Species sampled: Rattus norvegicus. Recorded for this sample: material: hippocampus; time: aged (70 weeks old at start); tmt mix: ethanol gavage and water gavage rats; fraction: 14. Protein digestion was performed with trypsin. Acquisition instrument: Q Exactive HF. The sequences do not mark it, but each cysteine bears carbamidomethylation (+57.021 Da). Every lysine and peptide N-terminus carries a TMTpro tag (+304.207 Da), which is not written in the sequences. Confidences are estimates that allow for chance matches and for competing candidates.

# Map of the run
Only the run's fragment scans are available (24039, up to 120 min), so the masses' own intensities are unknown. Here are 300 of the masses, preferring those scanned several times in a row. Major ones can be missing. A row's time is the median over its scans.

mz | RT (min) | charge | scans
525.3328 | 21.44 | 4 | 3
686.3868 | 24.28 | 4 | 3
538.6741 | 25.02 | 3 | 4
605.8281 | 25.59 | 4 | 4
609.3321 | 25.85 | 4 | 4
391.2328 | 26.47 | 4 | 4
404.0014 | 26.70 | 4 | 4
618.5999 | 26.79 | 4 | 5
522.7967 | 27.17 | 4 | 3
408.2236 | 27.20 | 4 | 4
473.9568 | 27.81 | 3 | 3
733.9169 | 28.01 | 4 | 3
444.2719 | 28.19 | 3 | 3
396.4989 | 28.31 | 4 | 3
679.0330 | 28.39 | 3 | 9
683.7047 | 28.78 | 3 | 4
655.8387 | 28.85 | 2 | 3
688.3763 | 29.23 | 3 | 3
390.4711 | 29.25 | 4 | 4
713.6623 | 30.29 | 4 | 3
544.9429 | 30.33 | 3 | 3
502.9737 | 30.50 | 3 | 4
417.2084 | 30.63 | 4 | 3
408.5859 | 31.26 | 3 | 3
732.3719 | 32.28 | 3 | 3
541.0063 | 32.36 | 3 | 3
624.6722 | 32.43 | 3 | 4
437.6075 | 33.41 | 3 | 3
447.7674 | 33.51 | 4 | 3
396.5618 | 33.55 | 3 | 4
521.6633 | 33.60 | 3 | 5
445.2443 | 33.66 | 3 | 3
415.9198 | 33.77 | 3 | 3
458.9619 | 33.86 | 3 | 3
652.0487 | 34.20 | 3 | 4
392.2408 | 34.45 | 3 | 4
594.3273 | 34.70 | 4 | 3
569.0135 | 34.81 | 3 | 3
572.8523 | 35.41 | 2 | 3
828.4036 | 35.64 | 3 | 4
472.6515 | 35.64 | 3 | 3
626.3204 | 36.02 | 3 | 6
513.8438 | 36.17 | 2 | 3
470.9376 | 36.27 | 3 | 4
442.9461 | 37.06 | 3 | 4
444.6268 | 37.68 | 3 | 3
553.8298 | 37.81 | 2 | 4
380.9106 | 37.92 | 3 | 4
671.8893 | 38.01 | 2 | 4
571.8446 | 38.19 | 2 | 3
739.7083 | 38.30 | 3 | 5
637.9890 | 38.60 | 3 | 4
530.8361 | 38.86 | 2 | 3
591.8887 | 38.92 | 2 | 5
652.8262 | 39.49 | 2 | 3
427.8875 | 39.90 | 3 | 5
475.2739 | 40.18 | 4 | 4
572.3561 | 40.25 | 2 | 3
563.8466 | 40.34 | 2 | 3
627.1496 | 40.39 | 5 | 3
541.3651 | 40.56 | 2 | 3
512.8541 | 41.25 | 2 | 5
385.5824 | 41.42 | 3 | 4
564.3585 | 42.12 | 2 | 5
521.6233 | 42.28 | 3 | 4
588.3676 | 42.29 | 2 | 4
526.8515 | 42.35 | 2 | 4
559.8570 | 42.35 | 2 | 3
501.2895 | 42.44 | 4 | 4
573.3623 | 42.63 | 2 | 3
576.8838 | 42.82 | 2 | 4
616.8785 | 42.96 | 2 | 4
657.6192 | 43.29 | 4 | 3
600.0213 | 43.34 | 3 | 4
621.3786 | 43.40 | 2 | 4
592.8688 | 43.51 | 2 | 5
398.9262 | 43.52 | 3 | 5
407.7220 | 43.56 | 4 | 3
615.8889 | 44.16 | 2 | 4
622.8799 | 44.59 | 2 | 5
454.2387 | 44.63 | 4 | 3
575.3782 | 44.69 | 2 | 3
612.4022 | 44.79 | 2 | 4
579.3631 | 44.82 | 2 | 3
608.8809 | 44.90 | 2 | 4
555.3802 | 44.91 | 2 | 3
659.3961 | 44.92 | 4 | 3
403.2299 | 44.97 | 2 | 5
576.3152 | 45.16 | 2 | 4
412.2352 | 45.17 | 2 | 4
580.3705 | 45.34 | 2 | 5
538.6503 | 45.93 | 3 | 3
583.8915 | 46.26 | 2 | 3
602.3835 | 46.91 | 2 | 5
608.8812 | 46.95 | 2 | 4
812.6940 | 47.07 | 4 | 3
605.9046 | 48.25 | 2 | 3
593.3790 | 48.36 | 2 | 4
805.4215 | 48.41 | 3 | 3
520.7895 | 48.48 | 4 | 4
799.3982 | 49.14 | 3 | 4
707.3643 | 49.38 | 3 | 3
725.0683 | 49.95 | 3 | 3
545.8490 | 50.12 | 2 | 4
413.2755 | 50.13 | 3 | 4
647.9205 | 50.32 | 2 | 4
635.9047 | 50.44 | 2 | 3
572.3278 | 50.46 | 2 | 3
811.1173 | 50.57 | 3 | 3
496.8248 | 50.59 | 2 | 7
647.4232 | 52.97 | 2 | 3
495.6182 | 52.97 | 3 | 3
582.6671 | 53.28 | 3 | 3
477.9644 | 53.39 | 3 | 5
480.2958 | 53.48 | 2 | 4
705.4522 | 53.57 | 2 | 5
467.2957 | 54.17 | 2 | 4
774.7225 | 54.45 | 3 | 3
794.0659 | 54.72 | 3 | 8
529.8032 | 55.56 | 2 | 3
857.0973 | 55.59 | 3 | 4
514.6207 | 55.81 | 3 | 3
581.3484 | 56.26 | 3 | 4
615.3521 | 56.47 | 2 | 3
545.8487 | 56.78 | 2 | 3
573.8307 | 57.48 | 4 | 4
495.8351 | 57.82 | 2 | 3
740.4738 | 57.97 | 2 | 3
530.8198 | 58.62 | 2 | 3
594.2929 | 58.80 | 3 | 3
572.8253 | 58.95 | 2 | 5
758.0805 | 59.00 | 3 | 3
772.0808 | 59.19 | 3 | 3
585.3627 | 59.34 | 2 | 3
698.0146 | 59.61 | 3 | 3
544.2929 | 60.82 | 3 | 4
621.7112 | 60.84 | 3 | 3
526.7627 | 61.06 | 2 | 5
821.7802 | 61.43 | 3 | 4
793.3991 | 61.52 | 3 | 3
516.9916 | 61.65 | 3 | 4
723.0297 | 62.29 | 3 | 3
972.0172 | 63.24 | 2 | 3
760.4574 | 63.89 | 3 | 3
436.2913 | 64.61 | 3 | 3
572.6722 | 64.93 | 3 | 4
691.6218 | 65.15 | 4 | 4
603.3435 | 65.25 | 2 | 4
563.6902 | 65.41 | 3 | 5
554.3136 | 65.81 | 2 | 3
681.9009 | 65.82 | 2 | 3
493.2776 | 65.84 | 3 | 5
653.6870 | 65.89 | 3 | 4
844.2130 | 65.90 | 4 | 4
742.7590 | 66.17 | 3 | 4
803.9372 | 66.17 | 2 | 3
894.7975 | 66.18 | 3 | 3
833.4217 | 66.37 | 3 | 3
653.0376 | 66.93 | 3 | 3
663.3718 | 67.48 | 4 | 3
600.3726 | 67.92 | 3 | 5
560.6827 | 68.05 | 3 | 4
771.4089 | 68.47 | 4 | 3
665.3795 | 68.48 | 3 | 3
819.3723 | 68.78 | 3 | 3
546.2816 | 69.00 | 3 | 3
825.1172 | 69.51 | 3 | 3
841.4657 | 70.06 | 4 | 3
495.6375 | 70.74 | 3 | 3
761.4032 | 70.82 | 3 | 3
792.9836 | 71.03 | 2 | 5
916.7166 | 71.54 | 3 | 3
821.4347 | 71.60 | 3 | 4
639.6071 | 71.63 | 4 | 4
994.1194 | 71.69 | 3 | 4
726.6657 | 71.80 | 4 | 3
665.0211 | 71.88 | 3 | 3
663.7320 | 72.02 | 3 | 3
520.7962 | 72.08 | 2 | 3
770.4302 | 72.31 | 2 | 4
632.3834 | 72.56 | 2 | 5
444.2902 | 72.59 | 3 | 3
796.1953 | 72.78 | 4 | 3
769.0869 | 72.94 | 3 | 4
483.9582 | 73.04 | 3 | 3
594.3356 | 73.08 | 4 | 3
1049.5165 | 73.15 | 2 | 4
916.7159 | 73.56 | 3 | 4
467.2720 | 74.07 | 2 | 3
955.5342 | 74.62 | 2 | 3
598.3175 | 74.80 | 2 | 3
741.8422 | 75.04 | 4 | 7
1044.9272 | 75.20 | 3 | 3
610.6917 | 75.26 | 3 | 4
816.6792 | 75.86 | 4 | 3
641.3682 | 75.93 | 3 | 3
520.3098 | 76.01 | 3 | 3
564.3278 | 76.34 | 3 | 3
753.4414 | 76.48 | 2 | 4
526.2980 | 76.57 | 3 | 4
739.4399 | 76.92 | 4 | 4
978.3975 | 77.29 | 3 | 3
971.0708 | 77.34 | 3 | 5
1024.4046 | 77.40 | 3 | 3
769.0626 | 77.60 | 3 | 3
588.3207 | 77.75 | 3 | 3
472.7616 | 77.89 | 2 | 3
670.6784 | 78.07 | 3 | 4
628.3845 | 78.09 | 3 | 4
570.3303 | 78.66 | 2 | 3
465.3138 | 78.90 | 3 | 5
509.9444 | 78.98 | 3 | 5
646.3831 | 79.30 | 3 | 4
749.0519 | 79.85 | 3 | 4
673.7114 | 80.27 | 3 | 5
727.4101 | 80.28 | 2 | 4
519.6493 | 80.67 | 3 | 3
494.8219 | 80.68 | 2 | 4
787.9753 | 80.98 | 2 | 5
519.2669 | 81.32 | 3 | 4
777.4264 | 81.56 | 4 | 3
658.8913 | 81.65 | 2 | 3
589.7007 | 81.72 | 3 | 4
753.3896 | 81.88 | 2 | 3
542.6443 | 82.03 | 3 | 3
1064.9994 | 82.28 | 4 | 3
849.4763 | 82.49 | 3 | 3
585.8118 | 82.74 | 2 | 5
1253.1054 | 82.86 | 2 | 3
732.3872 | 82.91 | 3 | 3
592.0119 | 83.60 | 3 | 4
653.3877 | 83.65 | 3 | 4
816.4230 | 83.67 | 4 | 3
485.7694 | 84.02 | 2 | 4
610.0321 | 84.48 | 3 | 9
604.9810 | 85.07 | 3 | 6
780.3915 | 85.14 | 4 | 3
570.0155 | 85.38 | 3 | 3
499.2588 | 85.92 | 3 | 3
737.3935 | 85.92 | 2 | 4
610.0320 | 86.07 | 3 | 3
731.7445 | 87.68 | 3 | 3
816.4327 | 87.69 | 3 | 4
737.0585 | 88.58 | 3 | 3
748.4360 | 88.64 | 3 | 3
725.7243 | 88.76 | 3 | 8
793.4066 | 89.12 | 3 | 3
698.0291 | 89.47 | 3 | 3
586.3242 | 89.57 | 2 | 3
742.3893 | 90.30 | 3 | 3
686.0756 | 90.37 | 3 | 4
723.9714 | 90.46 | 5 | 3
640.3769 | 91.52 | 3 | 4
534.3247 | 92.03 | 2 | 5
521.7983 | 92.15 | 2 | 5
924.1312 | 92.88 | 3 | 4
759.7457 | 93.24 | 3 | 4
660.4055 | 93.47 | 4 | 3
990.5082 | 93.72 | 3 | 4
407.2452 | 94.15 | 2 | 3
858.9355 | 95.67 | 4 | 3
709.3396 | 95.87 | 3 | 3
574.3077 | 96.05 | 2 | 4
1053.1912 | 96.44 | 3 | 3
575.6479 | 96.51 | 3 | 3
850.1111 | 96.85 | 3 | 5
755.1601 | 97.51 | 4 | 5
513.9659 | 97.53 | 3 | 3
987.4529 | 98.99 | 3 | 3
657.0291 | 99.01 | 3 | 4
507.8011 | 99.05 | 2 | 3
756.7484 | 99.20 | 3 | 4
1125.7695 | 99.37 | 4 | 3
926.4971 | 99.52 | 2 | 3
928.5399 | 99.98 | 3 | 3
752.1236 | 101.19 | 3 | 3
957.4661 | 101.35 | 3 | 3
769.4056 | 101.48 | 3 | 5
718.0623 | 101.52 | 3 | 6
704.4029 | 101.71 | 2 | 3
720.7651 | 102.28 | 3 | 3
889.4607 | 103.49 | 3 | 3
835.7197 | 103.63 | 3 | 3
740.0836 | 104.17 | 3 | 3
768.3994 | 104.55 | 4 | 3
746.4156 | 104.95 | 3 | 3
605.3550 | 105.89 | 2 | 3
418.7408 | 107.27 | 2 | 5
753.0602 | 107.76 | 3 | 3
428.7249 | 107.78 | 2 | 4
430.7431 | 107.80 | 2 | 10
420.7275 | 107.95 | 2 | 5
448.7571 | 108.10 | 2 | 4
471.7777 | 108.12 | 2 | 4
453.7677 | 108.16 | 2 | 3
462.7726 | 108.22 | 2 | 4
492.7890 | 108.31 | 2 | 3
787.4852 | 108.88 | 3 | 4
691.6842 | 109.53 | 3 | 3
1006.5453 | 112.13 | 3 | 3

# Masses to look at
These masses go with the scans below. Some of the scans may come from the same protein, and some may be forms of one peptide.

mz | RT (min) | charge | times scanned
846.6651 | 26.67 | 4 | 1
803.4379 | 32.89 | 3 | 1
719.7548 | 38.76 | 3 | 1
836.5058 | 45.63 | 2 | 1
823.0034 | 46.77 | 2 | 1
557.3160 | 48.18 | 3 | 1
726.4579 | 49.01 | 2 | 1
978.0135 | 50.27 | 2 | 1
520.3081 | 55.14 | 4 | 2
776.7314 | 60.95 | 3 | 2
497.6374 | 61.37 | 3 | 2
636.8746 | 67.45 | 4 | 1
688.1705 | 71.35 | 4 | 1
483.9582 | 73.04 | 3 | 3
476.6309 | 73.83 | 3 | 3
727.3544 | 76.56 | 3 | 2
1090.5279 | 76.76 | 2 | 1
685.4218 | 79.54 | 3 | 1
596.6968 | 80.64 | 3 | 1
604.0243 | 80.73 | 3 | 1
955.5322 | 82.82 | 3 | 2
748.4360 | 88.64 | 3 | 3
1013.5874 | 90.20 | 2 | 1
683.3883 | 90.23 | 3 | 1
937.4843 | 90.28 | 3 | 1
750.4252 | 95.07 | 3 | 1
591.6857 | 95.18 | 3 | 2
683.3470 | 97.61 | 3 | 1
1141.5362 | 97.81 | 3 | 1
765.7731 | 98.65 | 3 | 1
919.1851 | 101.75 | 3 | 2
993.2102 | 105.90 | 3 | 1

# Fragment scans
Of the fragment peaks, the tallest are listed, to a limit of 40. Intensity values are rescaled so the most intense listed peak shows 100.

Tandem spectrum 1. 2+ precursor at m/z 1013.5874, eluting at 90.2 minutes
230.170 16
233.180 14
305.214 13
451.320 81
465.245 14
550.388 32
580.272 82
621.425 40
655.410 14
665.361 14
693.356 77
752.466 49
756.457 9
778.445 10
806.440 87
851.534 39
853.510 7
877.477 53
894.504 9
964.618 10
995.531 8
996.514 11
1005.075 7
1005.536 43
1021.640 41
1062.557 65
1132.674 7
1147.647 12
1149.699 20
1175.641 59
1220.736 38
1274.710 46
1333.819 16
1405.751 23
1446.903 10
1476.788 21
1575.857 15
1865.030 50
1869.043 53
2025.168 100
Candidates:
* CDIIAQGIVMAVK: confident
Identified fragments: 451.320 [y1], 550.388 [y2], 621.425 [y3], 752.466 [y4], 851.534 [y5], 964.618 [y6], 1021.640 [y7], 1149.699 [y8], 1220.736 [y9], 1333.819 [y10], 1446.903 [y11], 465.245 [b1], 580.272 [b2], 693.356 [b3], 806.440 [b4], 877.477 [b5], 1005.536 [b6], 1062.557 [b7], 1175.641 [b8], 1274.710 [b9], 1405.751 [b10], 1476.788 [b11], 1575.857 [b12], 1132.674 [y8-NH3], 665.361 [a3], 778.445 [a4], 1147.647 [a8], 1005.075 [precursor-NH3++], 305.214 [intact tag]

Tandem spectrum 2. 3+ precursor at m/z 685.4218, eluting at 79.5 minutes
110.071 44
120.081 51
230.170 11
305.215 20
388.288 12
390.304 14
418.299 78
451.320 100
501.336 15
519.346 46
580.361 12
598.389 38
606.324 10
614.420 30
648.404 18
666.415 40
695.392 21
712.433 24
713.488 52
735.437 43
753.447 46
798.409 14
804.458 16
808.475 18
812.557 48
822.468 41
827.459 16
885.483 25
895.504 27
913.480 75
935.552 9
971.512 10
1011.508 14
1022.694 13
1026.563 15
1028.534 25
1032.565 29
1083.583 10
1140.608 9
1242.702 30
Candidates:
* LPVVVPLHSLDEK: confident
Identified fragments: 451.320 [y1], 580.361 [y2], 695.392 [y3], 808.475 [y4], 895.504 [y5], 1032.565 [y6], 1242.702 [y8], 418.299 [b1], 614.420 [b3], 713.488 [b4], 812.557 [b5], 1022.694 [b7], 390.304 [a1], 110.071 [imm. H], 305.215 [intact tag]

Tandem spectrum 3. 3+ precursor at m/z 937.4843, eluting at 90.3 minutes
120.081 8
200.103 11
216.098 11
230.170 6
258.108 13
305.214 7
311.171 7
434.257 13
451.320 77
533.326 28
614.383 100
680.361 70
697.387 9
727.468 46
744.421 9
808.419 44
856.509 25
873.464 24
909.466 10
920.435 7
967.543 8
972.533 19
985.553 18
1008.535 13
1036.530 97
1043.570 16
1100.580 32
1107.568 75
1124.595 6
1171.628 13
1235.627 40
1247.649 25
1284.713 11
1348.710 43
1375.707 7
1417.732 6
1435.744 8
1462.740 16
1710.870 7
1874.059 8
Candidates:
* EVM(ox)QEVAQLSQFDEELYK: confident
Identified fragments: 451.320 [y1], 614.383 [y2], 727.468 [y3], 856.509 [y4], 985.553 [y5], 1100.580 [y6], 1247.649 [y7], 1375.707 [y8], 1462.740 [y9], 434.257 [b1], 533.326 [b2], 680.361 [b3], 808.419 [b4], 1036.530 [b6], 1107.568 [b7], 1235.627 [b8], 1348.710 [b9], 1435.744 [b10], 1710.870 [b12], 967.543 [y5-H2O], 744.421 [b4-CH4SO], 873.464 [b5-CH4SO], 920.435 [b5-NH3], 972.533 [b6-CH4SO], 1043.570 [b7-CH4SO], 1171.628 [b8-CH4SO], 1284.713 [b9-CH4SO], 1417.732 [b10-H2O], 1008.535 [a6], 200.103 [internal AQ], 216.098 [internal SQ], 258.108 [internal QE], 120.081 [imm. F], 305.214 [intact tag]

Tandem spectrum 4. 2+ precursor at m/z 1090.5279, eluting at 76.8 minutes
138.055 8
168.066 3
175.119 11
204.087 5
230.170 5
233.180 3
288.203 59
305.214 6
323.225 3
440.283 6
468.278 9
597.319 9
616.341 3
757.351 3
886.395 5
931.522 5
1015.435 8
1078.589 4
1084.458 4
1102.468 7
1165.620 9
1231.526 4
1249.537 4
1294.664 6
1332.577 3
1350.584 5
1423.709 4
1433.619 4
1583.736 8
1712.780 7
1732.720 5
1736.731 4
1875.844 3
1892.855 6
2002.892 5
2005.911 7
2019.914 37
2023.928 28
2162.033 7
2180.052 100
Candidates:
* YECEESFTTLNVDIR: confident
Identified fragments: 175.119 [y1], 288.203 [y2], 616.341 [y5], 931.522 [y8], 1078.589 [y9], 1165.620 [y10], 1294.664 [y11], 1423.709 [y12], 1583.736 [y13], 1712.780 [y14], 468.278 [b1], 597.319 [b2], 757.351 [b3], 886.395 [b4], 1015.435 [b5], 1102.468 [b6], 1249.537 [b7], 1350.584 [b8], 1892.855 [b13], 1084.458 [b6-H2O], 1231.526 [b7-H2O], 1332.577 [b8-H2O], 1433.619 [b9-H2O], 1875.844 [b13-NH3], 440.283 [a1], 2180.052 [precursor], 305.214 [intact tag]

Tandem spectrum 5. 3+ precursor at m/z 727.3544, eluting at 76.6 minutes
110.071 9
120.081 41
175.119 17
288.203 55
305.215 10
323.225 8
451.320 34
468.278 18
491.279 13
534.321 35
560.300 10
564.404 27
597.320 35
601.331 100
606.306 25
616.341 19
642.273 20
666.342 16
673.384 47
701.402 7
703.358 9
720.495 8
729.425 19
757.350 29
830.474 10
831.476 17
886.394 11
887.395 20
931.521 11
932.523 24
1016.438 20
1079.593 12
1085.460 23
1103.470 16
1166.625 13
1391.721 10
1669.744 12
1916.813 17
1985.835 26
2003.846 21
Same neutral mass as scan 4, at another charge and at about the same time. The peaks in common include scan 4's b1, b2, b3, b4, y1, y2, y5 and y8.
Candidates:
* YECEESFTTLNVDIR: confident
Identified fragments: 175.119 [y1], 288.203 [y2], 616.341 [y5], 729.425 [y6], 830.474 [y7], 931.521 [y8], 468.278 [b1], 597.320 [b2], 757.350 [b3], 886.394 [b4], 703.358 [y12-H2O++], 120.081 [imm. F], 305.215 [intact tag]

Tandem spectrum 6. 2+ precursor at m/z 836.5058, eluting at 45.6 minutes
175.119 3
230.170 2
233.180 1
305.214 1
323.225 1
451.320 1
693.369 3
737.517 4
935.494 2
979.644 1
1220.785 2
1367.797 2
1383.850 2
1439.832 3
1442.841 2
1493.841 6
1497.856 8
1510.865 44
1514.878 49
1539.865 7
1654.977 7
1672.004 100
Candidates:
* KLEQLYNR: fairly confident
Identified fragments: 175.119 [y1], 693.369 [y5], 935.494 [y7], 737.517 [b1], 979.644 [b3], 1220.785 [b5], 1383.850 [b6], 1672.004 [precursor], 305.214 [intact tag]

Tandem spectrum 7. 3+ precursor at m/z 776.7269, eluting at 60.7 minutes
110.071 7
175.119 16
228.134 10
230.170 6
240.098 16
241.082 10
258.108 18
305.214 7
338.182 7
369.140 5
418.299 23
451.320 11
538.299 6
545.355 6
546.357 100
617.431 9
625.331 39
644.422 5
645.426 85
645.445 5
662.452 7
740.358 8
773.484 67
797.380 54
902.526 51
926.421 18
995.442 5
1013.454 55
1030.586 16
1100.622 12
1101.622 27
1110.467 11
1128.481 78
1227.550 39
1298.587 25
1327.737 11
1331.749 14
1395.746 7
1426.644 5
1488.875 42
Candidates:
* LQVQEQAVDSEGDSSLYR: confident
Identified fragments: 175.119 [y1], 338.182 [y2], 538.299 [y4], 625.331 [y5], 740.358 [y6], 797.380 [y7], 926.421 [y8], 1013.454 [y9], 1128.481 [y10], 1227.550 [y11], 1298.587 [y12], 1426.644 [y13], 418.299 [b1], 546.357 [b2], 645.426 [b3], 773.484 [b4], 902.526 [b5], 1030.586 [b6], 1101.622 [b7], 995.442 [y9-H2O], 1110.467 [y10-H2O], 617.431 [a3], 228.134 [internal QV], 240.098 [internal QE-H2O], 258.108 [internal QE], 305.214 [intact tag]

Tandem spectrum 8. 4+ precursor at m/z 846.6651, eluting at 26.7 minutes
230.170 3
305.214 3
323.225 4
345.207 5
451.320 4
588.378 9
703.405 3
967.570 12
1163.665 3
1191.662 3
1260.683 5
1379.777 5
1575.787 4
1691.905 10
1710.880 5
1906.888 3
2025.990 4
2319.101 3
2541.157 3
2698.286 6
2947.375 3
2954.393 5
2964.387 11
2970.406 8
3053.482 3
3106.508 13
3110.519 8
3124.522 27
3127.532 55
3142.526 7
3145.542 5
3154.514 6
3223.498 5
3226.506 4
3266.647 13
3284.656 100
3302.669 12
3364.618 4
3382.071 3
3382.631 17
Candidates:
* KDDSHS(ph)AEDSEDEKDDHK: fairly confident
Identified fragments: 451.320 [y1], 588.378 [y2], 703.405 [y3], 1379.777 [y6], 1710.880 [y9], 2025.990 [y12], 967.570 [b3], 1191.662 [b5], 2319.101 [y15-H3PO4], 1260.683 [b6-H3PO4], 1575.787 [b9-H3PO4], 1906.888 [b12-H3PO4], 2698.286 [b16-H3PO4], 1163.665 [a5], 305.214 [intact tag]

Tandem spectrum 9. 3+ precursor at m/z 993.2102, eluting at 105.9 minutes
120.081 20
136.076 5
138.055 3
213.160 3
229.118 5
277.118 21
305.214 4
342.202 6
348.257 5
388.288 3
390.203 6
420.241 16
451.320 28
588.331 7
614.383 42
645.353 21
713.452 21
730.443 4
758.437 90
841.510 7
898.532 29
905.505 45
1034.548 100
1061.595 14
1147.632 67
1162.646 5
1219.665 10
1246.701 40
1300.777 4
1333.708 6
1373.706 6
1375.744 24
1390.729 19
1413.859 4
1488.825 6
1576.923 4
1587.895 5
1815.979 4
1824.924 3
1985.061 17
Candidates:
* DPAGIFELVELVGNGTYGQVYK: confident
Identified fragments: 451.320 [y1], 614.383 [y2], 713.452 [y3], 841.510 [y4], 898.532 [y5], 1061.595 [y6], 1162.646 [y7], 1219.665 [y8], 1333.708 [y9], 1390.729 [y10], 420.241 [b1], 588.331 [b3], 645.353 [b4], 758.437 [b5], 905.505 [b6], 1034.548 [b7], 1147.632 [b8], 1246.701 [b9], 1375.744 [b10], 1488.825 [b11], 1587.895 [b12], 1815.979 [b15], 1373.706 [y10-NH3], 730.443 [a5], 213.160 [internal LV], 229.118 [internal VE], 277.118 [internal FE], 342.202 [internal ELV], 390.203 [internal IFE], 120.081 [imm. F], 136.076 [imm. Y], 305.214 [intact tag]

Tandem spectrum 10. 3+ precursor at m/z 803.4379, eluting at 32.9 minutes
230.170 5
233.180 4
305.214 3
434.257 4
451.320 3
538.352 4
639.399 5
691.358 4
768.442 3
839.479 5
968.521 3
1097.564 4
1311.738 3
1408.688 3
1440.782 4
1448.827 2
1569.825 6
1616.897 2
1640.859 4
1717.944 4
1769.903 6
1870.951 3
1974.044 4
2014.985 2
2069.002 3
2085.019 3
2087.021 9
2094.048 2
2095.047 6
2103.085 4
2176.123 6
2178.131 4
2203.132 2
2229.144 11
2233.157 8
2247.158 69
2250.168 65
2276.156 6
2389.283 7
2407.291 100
Candidates:
* EGAETSKEEAETSK: confident
Identified fragments: 451.320 [y1], 538.352 [y2], 639.399 [y3], 768.442 [y4], 839.479 [y5], 968.521 [y6], 1097.564 [y7], 1616.897 [y9], 1717.944 [y10], 434.257 [b1], 691.358 [b4], 1311.738 [b7], 1440.782 [b8], 1569.825 [b9], 1640.859 [b10], 1769.903 [b11], 1870.951 [b12], 305.214 [intact tag]

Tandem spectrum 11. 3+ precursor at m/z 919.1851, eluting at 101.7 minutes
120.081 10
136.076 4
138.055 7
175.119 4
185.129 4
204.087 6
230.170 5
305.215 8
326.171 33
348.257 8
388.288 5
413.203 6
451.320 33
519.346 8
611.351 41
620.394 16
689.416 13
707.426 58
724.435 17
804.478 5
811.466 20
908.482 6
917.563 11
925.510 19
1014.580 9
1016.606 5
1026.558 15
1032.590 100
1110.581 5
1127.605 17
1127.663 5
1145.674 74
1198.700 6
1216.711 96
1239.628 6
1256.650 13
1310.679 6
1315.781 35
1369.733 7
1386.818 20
Candidates:
* TLTSPLDLAVALETTNSLCK: confident
Identified fragments: 451.320 [y1], 611.351 [y2], 724.435 [y3], 811.466 [y4], 925.510 [y5], 1026.558 [y6], 1127.605 [y7], 1256.650 [y8], 1369.733 [y9], 519.346 [b2], 620.394 [b3], 707.426 [b4], 804.478 [b5], 917.563 [b6], 1032.590 [b7], 1145.674 [b8], 1216.711 [b9], 1315.781 [b10], 1386.818 [b11], 908.482 [y5-NH3], 1110.581 [y7-NH3], 1239.628 [y8-NH3], 689.416 [b4-H2O], 1014.580 [b7-H2O], 1127.663 [b8-H2O], 1198.700 [b9-H2O], 185.129 [internal LA], 326.171 [internal PLD], 413.203 [internal SPLD], 305.215 [intact tag]

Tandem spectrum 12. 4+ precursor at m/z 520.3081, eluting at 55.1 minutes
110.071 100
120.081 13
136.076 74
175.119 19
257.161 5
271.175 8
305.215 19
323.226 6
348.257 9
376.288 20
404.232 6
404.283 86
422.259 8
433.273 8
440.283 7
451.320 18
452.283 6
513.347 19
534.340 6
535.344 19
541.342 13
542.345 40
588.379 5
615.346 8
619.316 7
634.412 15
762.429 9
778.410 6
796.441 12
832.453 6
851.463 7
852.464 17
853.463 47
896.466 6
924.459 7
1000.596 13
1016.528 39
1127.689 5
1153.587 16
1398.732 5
Candidates: no confident match

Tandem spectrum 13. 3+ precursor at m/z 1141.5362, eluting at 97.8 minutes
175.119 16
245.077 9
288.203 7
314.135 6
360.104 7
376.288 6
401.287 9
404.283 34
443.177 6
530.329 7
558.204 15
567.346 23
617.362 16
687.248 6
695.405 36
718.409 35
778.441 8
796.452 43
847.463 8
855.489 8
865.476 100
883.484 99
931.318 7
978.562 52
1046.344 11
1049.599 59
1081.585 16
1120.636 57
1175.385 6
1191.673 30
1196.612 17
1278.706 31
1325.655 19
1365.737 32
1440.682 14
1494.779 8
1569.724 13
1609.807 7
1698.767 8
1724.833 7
Candidates:
* VYQTSPTDEDEEDDESSAAALFTSELLR: confident
Identified fragments: 175.119 [y1], 288.203 [y2], 401.287 [y3], 530.329 [y4], 617.362 [y5], 718.409 [y6], 865.476 [y7], 978.562 [y8], 1049.599 [y9], 1120.636 [y10], 1191.673 [y11], 1278.706 [y12], 1365.737 [y13], 1494.779 [y14], 1609.807 [y15], 1724.833 [y16], 404.283 [b1], 567.346 [b2], 695.405 [b3], 796.452 [b4], 883.484 [b5], 1081.585 [b7], 1196.612 [b8], 1325.655 [b9], 1440.682 [b10], 1569.724 [b11], 1698.767 [b12], 847.463 [y7-H2O], 778.441 [b4-H2O], 376.288 [a1], 855.489 [a5], 245.077 [internal DE], 314.135 [internal PTD], 360.104 [internal DED], 443.177 [internal PTDE], 558.204 [internal PTDED], 687.248 [internal PTDEDE]

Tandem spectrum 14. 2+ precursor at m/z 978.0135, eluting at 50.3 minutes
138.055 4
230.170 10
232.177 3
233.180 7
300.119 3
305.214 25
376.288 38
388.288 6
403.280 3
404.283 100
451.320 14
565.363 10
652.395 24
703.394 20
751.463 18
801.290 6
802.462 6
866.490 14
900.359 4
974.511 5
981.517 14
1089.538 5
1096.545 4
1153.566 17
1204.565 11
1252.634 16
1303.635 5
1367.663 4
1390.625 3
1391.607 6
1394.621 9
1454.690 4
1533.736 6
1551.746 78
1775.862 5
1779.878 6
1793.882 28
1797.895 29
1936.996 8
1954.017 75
Candidates:
* VPSDVGDDDVSNK: confident
Identified fragments: 451.320 [y1], 565.363 [y2], 652.395 [y3], 751.463 [y4], 866.490 [y5], 981.517 [y6], 1096.545 [y7], 1153.566 [y8], 1252.634 [y9], 1367.663 [y10], 1454.690 [y11], 1551.746 [y12], 404.283 [b1], 703.394 [b4], 802.462 [b5], 974.511 [b7], 1089.538 [b8], 1204.565 [b9], 1303.635 [b10], 1533.736 [y12-H2O], 376.288 [a1], 300.119 [internal PSD], 305.214 [intact tag]

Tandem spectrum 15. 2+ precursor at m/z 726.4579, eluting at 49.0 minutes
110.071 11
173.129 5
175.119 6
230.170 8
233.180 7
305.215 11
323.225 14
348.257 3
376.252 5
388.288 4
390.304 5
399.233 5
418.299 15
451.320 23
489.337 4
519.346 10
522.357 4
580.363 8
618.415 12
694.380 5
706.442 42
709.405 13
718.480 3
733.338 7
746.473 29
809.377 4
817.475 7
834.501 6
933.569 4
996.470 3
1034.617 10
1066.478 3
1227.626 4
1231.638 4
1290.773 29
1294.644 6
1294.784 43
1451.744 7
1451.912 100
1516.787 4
Candidates:
* LTVQPSAK: fairly confident
Identified fragments: 451.320 [y1], 522.357 [y2], 706.442 [y4], 834.501 [y5], 933.569 [y6], 1034.617 [y7], 418.299 [b1], 519.346 [b2], 618.415 [b3], 746.473 [b4], 817.475 [y5-NH3], 390.304 [a1], 718.480 [a4], 1451.912 [precursor], 305.215 [intact tag]

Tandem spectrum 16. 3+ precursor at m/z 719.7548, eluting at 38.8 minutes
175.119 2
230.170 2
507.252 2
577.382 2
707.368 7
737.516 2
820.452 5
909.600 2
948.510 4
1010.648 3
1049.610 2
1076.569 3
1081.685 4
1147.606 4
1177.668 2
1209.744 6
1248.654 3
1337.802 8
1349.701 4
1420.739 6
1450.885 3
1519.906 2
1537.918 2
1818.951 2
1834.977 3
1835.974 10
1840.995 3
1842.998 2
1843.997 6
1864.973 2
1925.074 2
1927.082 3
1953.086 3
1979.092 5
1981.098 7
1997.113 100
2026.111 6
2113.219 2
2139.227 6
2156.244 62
Candidates:
* KATTAQQISLSSGTR: confident
Identified fragments: 175.119 [y1], 507.252 [y5], 707.368 [y7], 820.452 [y8], 948.510 [y9], 1076.569 [y10], 1147.606 [y11], 1248.654 [y12], 1349.701 [y13], 1420.739 [y14], 737.516 [b1], 909.600 [b3], 1010.648 [b4], 1081.685 [b5], 1209.744 [b6], 1337.802 [b7], 1450.885 [b8], 1537.918 [b9], 1519.906 [b9-H2O]

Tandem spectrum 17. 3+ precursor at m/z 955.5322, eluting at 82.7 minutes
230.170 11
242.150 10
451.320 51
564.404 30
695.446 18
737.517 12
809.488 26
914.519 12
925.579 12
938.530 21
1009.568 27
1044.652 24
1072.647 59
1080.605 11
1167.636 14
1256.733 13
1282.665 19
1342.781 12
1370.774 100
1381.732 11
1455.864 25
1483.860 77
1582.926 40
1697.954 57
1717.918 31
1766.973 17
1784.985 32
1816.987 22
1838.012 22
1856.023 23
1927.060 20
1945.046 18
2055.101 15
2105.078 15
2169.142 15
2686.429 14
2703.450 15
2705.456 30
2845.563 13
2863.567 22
Candidates:
* KMGFPSNIVDSAAENMIK: confident
Identified fragments: 451.320 [y1], 564.404 [y2], 695.446 [y3], 809.488 [y4], 938.530 [y5], 1009.568 [y6], 1080.605 [y7], 1167.636 [y8], 1282.665 [y9], 1381.732 [y10], 737.517 [b1], 925.579 [b3], 1072.647 [b4], 1256.733 [b6], 1370.774 [b7], 1483.860 [b8], 1582.926 [b9], 1697.954 [b10], 1784.985 [b11], 1856.023 [b12], 1927.060 [b13], 1766.973 [b11-H2O], 1838.012 [b12-H2O], 1044.652 [a4], 1342.781 [a7], 1455.864 [a8]

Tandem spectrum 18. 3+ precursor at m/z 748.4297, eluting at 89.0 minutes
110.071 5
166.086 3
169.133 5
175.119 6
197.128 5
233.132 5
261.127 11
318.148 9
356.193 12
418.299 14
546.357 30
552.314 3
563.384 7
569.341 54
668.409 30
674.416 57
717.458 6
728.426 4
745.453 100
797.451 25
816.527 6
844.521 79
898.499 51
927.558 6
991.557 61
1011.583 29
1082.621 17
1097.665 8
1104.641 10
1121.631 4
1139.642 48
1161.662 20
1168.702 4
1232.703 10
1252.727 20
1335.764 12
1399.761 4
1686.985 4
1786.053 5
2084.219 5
Candidates:
* LQQAVM(ox)LGALTEVPVPTR: confident
Identified fragments: 175.119 [y1], 569.341 [y5], 668.409 [y6], 797.451 [y7], 898.499 [y8], 1011.583 [y9], 1082.621 [y10], 1139.642 [y11], 1252.727 [y12], 1399.761 [y13], 418.299 [b1], 546.357 [b2], 674.416 [b3], 745.453 [b4], 844.521 [b5], 991.557 [b6], 1104.641 [b7], 1161.662 [b8], 1232.703 [b9], 356.193 [y3-NH3], 552.314 [y5-NH3], 1121.631 [y11-H2O], 1335.764 [y13-CH4SO], 728.426 [b4-NH3], 927.558 [b6-CH4SO], 1097.665 [b8-CH4SO], 1168.702 [b9-CH4SO], 717.458 [a4], 816.527 [a5], 169.133 [internal VP-CO], 197.128 [internal VP], 233.132 [internal M(ox)L-CO], 261.127 [internal M(ox)L], 318.148 [internal AVM(ox)]

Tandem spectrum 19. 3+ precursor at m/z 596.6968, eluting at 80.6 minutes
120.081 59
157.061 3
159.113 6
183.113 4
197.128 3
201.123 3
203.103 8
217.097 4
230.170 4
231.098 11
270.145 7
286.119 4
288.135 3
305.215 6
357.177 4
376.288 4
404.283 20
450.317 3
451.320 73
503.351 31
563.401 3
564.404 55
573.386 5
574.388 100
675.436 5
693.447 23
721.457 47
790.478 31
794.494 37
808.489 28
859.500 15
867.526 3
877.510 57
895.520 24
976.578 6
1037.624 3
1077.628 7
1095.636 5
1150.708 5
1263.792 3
Candidates:
* VVAFSSVTELK: confident
Identified fragments: 451.320 [y1], 564.404 [y2], 693.447 [y3], 794.494 [y4], 404.283 [b1], 503.351 [b2], 574.388 [b3], 721.457 [b4], 808.489 [b5], 895.520 [b6], 1095.636 [b8], 675.436 [y3-H2O], 790.478 [b5-H2O], 877.510 [b6-H2O], 976.578 [b7-H2O], 1077.628 [b8-H2O], 376.288 [a1], 867.526 [a6], 183.113 [internal VT-H2O], 201.123 [internal VT], 203.103 [internal TE-CO], 231.098 [internal TE], 120.081 [imm. F], 305.215 [intact tag]

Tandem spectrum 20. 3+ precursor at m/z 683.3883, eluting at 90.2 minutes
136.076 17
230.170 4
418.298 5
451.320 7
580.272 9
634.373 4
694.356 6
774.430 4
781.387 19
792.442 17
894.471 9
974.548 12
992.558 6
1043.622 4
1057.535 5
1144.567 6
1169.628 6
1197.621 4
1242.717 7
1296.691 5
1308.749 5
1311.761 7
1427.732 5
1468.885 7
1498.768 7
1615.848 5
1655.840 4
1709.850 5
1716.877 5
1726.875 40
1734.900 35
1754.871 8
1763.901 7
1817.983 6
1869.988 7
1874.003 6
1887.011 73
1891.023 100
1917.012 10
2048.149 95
Candidates: unassigned

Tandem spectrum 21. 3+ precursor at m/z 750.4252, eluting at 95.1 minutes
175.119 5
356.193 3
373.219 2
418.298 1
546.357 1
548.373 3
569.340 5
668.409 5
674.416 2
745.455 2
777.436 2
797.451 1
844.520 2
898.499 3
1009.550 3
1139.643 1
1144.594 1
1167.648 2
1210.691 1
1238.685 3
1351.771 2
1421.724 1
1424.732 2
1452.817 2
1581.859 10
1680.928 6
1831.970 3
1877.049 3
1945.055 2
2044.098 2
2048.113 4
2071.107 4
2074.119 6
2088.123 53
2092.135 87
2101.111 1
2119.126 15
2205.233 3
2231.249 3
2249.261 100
Candidates: not identified

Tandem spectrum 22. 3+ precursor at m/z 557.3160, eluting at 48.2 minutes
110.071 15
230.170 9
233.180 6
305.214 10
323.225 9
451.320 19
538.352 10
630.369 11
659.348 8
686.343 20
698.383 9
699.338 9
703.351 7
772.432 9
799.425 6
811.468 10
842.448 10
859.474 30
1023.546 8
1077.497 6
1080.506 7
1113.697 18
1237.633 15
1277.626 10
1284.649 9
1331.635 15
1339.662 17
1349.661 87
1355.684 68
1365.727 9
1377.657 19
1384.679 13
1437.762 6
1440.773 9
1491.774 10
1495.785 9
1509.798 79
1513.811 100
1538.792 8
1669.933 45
Candidates:
* WRPDLCSK: fairly confident
Identified fragments: 451.320 [y1], 538.352 [y2], 698.383 [y3], 811.468 [y4], 1023.546 [y6], 859.474 [b4], 630.369 [b2-NH3], 842.448 [b4-NH3], 1669.933 [precursor], 305.214 [intact tag]

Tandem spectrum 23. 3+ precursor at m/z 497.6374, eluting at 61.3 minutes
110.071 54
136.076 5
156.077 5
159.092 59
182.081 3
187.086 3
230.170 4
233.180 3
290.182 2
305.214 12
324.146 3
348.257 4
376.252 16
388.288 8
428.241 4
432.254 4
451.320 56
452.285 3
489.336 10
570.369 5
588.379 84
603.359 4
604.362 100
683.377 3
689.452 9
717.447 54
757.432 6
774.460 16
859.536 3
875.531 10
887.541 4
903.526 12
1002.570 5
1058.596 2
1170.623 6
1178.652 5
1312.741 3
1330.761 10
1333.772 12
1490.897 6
Candidates:
* AIDLWHK: confident
Identified fragments: 451.320 [y1], 588.379 [y2], 774.460 [y3], 887.541 [y4], 1002.570 [y5], 376.252 [b1], 489.336 [b2], 604.362 [b3], 717.447 [b4], 903.526 [b5], 570.369 [y2-H2O], 757.432 [y3-NH3], 348.257 [a1], 689.452 [a4], 875.531 [a5], 1490.897 [precursor], 324.146 [internal WH], 110.071 [imm. H], 159.092 [imm. W], 305.214 [intact tag]

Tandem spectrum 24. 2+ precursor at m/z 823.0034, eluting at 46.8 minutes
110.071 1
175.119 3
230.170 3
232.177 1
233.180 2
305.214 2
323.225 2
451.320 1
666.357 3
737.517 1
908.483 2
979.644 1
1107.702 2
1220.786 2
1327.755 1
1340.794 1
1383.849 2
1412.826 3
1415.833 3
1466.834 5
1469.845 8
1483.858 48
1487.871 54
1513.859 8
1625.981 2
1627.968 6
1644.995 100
Candidates:
* KLEQLYSR: fairly confident
Identified fragments: 175.119 [y1], 666.357 [y5], 908.483 [y7], 737.517 [b1], 979.644 [b3], 1107.702 [b4], 1220.786 [b5], 1383.849 [b6], 1644.995 [precursor], 305.214 [intact tag]

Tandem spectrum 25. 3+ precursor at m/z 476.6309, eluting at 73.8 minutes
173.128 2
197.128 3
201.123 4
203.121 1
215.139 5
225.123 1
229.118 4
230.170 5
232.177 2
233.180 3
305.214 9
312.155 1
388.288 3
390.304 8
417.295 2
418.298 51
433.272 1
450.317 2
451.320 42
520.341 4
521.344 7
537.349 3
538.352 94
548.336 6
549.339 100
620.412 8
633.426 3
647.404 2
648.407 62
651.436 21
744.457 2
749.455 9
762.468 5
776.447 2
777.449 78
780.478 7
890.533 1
Candidates:
* LMVELSK: confident
Identified fragments: 451.320 [y1], 538.352 [y2], 651.436 [y3], 780.478 [y4], 418.298 [b1], 549.339 [b2], 648.407 [b3], 777.449 [b4], 890.533 [b5], 520.341 [y2-H2O], 633.426 [y3-H2O], 762.468 [y4-H2O], 390.304 [a1], 521.344 [a2], 620.412 [a3], 749.455 [a4], 173.128 [internal LS-CO], 201.123 [internal LS], 229.118 [internal VE], 305.214 [intact tag]

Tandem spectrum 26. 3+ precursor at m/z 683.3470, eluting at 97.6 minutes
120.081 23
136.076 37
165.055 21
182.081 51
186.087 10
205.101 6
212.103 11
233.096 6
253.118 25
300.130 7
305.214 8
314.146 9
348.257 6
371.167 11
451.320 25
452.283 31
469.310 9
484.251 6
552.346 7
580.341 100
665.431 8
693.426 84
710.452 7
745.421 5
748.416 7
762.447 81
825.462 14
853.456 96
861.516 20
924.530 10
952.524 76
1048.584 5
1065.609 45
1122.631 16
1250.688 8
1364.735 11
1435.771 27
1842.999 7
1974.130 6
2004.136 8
Candidates:
* FQLCVLGQNAQTMAY: confident
Identified fragments: 182.081 [y1], 253.118 [y2], 452.283 [b1], 580.341 [b2], 693.426 [b3], 853.456 [b4], 952.524 [b5], 1065.609 [b6], 1122.631 [b7], 1250.688 [b8], 1364.735 [b9], 1435.771 [b10], 1048.584 [b6-NH3], 552.346 [a2], 665.431 [a3], 825.462 [a4], 924.530 [a5], 186.087 [internal GQ], 205.101 [internal TM-CO], 233.096 [internal TM], 300.130 [internal GQN], 314.146 [internal QNA], 371.167 [internal GQNA], 120.081 [imm. F], 136.076 [imm. Y], 305.214 [intact tag]

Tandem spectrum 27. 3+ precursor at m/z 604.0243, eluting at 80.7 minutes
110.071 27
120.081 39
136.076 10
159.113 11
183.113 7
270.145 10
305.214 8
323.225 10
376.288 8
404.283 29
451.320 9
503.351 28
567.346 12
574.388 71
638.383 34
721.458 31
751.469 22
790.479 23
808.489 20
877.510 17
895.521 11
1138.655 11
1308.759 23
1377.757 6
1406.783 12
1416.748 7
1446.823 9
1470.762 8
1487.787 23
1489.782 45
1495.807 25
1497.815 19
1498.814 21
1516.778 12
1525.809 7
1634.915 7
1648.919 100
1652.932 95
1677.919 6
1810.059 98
Compared with scan 19, the neutral mass is about 21.98 Da heavier. Recurring here: scan 19's b1, b2, b3, b4, b5, b6 and y1.
Candidates:
* VVAFSSVTELK with a sodium ion in place of a proton (+21.982 Da); the site is not settled: fairly confident
Identified fragments: 451.320 [y1], 1406.783 [y10], 404.283 [b1], 503.351 [b2], 574.388 [b3], 721.458 [b4], 808.489 [b5], 895.521 [b6], 790.479 [b5-H2O], 877.510 [b6-H2O], 376.288 [a1], 1810.059 [precursor], 120.081 [imm. F], 305.214 [intact tag]

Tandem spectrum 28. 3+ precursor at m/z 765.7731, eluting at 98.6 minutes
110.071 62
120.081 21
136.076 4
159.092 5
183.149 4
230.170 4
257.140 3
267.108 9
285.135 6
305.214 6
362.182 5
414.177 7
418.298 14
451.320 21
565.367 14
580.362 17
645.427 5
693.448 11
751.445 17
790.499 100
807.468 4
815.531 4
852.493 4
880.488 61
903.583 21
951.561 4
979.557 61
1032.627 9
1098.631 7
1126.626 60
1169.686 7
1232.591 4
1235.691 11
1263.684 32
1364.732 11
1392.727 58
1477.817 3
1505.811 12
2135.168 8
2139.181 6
Candidates:
* IFWEVFHELPLEK: confident
Identified fragments: 451.320 [y1], 580.362 [y2], 693.448 [y3], 790.499 [y4], 903.583 [y5], 1032.627 [y6], 1169.686 [y7], 418.298 [b1], 565.367 [b2], 751.445 [b3], 880.488 [b4], 979.557 [b5], 1126.626 [b6], 1263.684 [b7], 1392.727 [b8], 1505.811 [b9], 852.493 [a4], 951.561 [a5], 1098.631 [a6], 1235.691 [a7], 1364.732 [a8], 1477.817 [a9], 257.140 [internal FH-CO], 267.108 [internal HE], 285.135 [internal FH], 414.177 [internal FHE], 110.071 [imm. H], 120.081 [imm. F], 159.092 [imm. W], 305.214 [intact tag]

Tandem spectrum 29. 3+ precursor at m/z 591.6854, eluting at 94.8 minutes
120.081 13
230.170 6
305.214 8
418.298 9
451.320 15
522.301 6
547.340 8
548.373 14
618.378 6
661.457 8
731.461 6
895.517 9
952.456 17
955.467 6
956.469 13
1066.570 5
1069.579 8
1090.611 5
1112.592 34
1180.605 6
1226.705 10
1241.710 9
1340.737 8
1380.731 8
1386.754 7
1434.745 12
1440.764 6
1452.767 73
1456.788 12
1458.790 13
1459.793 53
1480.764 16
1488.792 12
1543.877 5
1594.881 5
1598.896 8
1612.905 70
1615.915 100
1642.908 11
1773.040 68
Candidates:
* LEALFPDLPK, carrying a sodium ion in place of a proton (+21.982 Da) at an undetermined site: fairly confident
Identified fragments: 451.320 [y1], 548.373 [y2], 661.457 [y3], 895.517 [y5], 1226.705 [y8], 418.298 [b1], 547.340 [b2], 618.378 [b3], 731.461 [b4], 1112.592 [b7], 1773.040 [precursor], 120.081 [imm. F], 305.214 [intact tag]

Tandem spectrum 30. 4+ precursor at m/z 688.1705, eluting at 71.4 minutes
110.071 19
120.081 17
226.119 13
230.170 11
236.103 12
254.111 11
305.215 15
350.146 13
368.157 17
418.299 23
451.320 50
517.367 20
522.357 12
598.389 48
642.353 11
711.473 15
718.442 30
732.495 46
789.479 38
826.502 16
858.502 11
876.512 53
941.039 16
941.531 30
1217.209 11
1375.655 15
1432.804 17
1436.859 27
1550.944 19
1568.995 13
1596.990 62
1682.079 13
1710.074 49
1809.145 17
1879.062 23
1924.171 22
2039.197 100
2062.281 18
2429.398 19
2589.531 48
Candidates:
* KKSPNELVDDLFK: confident
Identified fragments: 451.320 [y1], 598.389 [y2], 711.473 [y3], 826.502 [y4], 941.531 [y5], 1596.990 [b6], 1710.074 [b7], 1809.145 [b8], 1924.171 [b9], 2039.197 [b10], 1568.995 [a6], 1682.079 [a7], 120.081 [imm. F], 305.215 [intact tag]

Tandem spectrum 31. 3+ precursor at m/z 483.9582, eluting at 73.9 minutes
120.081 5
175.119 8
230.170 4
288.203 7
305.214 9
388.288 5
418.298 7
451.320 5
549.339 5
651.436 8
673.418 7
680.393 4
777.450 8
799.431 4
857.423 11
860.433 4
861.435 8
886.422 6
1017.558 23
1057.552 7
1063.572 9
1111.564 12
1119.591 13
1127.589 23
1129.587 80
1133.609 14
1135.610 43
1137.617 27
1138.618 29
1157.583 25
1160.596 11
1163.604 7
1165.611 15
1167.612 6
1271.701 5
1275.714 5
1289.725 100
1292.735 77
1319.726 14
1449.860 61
Candidates:
* LMVELSK + a sodium ion in place of a proton (+21.982 Da) (site open): doubtful
* LM(ox)AYSLK: doubtful
Another sequence also explains some of the peaks.
Identified fragments, assuming the first: 451.320 [y1], 651.436 [y3], 418.298 [b1], 549.339 [b2], 799.431 [b4], 1449.860 [precursor], 305.214 [intact tag]

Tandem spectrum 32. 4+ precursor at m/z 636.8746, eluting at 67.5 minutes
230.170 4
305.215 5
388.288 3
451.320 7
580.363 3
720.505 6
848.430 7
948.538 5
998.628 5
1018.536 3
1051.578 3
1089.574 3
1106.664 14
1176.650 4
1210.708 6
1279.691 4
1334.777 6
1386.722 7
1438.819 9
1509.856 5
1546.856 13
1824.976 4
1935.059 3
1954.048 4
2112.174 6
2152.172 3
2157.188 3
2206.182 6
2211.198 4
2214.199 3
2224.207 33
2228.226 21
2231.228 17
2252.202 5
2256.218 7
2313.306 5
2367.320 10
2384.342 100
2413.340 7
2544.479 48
Candidates:
* FNKPDIDAWELRK: confident
Identified fragments: 451.320 [y1], 720.505 [y3], 1106.664 [y6], 1334.777 [y8], 1546.856 [y10], 998.628 [b3], 1210.708 [b5], 1438.819 [b7], 1509.856 [b8], 1824.976 [b10], 2544.479 [precursor], 305.215 [intact tag]

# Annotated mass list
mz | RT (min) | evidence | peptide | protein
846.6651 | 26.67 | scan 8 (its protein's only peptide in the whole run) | KDDSHS(ph)AEDSEDEKDDHK | Nucks1 (rests on one peptide)
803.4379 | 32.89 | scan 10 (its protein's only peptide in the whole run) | EGAETSKEEAETSK | Mgarp (rests on one peptide)
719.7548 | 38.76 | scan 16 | KATTAQQISLSSGTR | Sugp2
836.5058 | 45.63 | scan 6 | KLEQLYNR | Dcun1d1
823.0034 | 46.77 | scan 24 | KLEQLYSR | a variant or close relative of Dcun1d1
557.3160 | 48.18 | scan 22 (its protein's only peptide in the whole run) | WRPDLCSK | Ankrd27 (rests on one peptide)
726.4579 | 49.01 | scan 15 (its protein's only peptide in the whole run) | LTVQPSAK | Alg6 (rests on one peptide)
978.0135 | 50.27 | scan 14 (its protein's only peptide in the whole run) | VPSDVGDDDVSNK | Sdc4 (rests on one peptide)
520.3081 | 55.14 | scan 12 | unknown | -
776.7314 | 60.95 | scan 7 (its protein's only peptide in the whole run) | LQVQEQAVDSEGDSSLYR | Tmem175 (rests on one peptide)
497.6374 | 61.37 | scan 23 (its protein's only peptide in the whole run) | AIDLWHK | Tbc1d7 (rests on one peptide)
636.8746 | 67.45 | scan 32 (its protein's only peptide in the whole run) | FNKPDIDAWELRK | Cox5a (rests on one peptide)
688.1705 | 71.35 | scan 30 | KKSPNELVDDLFK | Nsfl1c
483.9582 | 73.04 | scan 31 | LMVELSK + a sodium ion in place of a proton (+21.982 Da) (site open) (only a guess) | Cct5, if the peptide is right
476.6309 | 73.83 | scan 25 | LMVELSK | Cct5
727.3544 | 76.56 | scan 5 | YECEESFTTLNVDIR | Usp9x
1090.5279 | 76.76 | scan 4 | YECEESFTTLNVDIR | Usp9x
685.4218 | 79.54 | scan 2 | LPVVVPLHSLDEK | Clpx
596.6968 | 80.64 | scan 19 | VVAFSSVTELK | Pfkl
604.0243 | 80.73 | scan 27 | VVAFSSVTELK and a sodium ion in place of a proton (+21.982 Da), position not fixed by the fragments | Pfkl
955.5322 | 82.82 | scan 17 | KMGFPSNIVDSAAENMIK | Sucla2
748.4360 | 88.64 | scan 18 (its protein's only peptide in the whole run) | LQQAVM(ox)LGALTEVPVPTR | Slc4a4 (rests on one peptide)
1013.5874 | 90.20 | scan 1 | CDIIAQGIVMAVK | Sucla2
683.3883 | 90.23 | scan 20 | unknown | -
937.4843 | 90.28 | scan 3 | EVM(ox)QEVAQLSQFDEELYK | Sars1
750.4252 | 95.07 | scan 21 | unknown | -
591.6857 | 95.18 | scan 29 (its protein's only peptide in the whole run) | LEALFPDLPK + a sodium ion in place of a proton (+21.982 Da) (site open) | Prune1 (rests on one peptide)
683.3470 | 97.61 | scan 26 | FQLCVLGQNAQTMAY | Csde1
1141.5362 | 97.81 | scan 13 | VYQTSPTDEDEEDDESSAAALFTSELLR | Tnik
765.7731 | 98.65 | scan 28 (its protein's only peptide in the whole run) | IFWEVFHELPLEK | Herc4 (rests on one peptide)
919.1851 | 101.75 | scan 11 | TLTSPLDLAVALETTNSLCK | Sugp2
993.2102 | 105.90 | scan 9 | DPAGIFELVELVGNGTYGQVYK | Tnik

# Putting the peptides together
- Scans 1 and 17: 2 peptides of Succinate--CoA ligase [ADP-forming] subunit beta, mitochondrial (Sucla2, A0A8I6A1U8). These scans cover residues 227-244 and 372-384 of its 451 residues.
- Scans 6 and 24: 2 peptides of DCN1-like protein (Dcun1d1, A0A8I5ZYZ4) or of its close relatives.
- Scans 9 and 13: 2 peptides of non-specific serine/threonine protein kinase (Tnik, A0A0G2K490). These scans cover residues 20-41 and 981-1008 of its 1360 residues.
- Scans 11 and 16: 2 peptides of Splicing factor, arginine/serine-rich 14 (Predicted) (Sugp2, A6KA71). These scans cover residues 448-467 and 678-692 of its 1068 residues.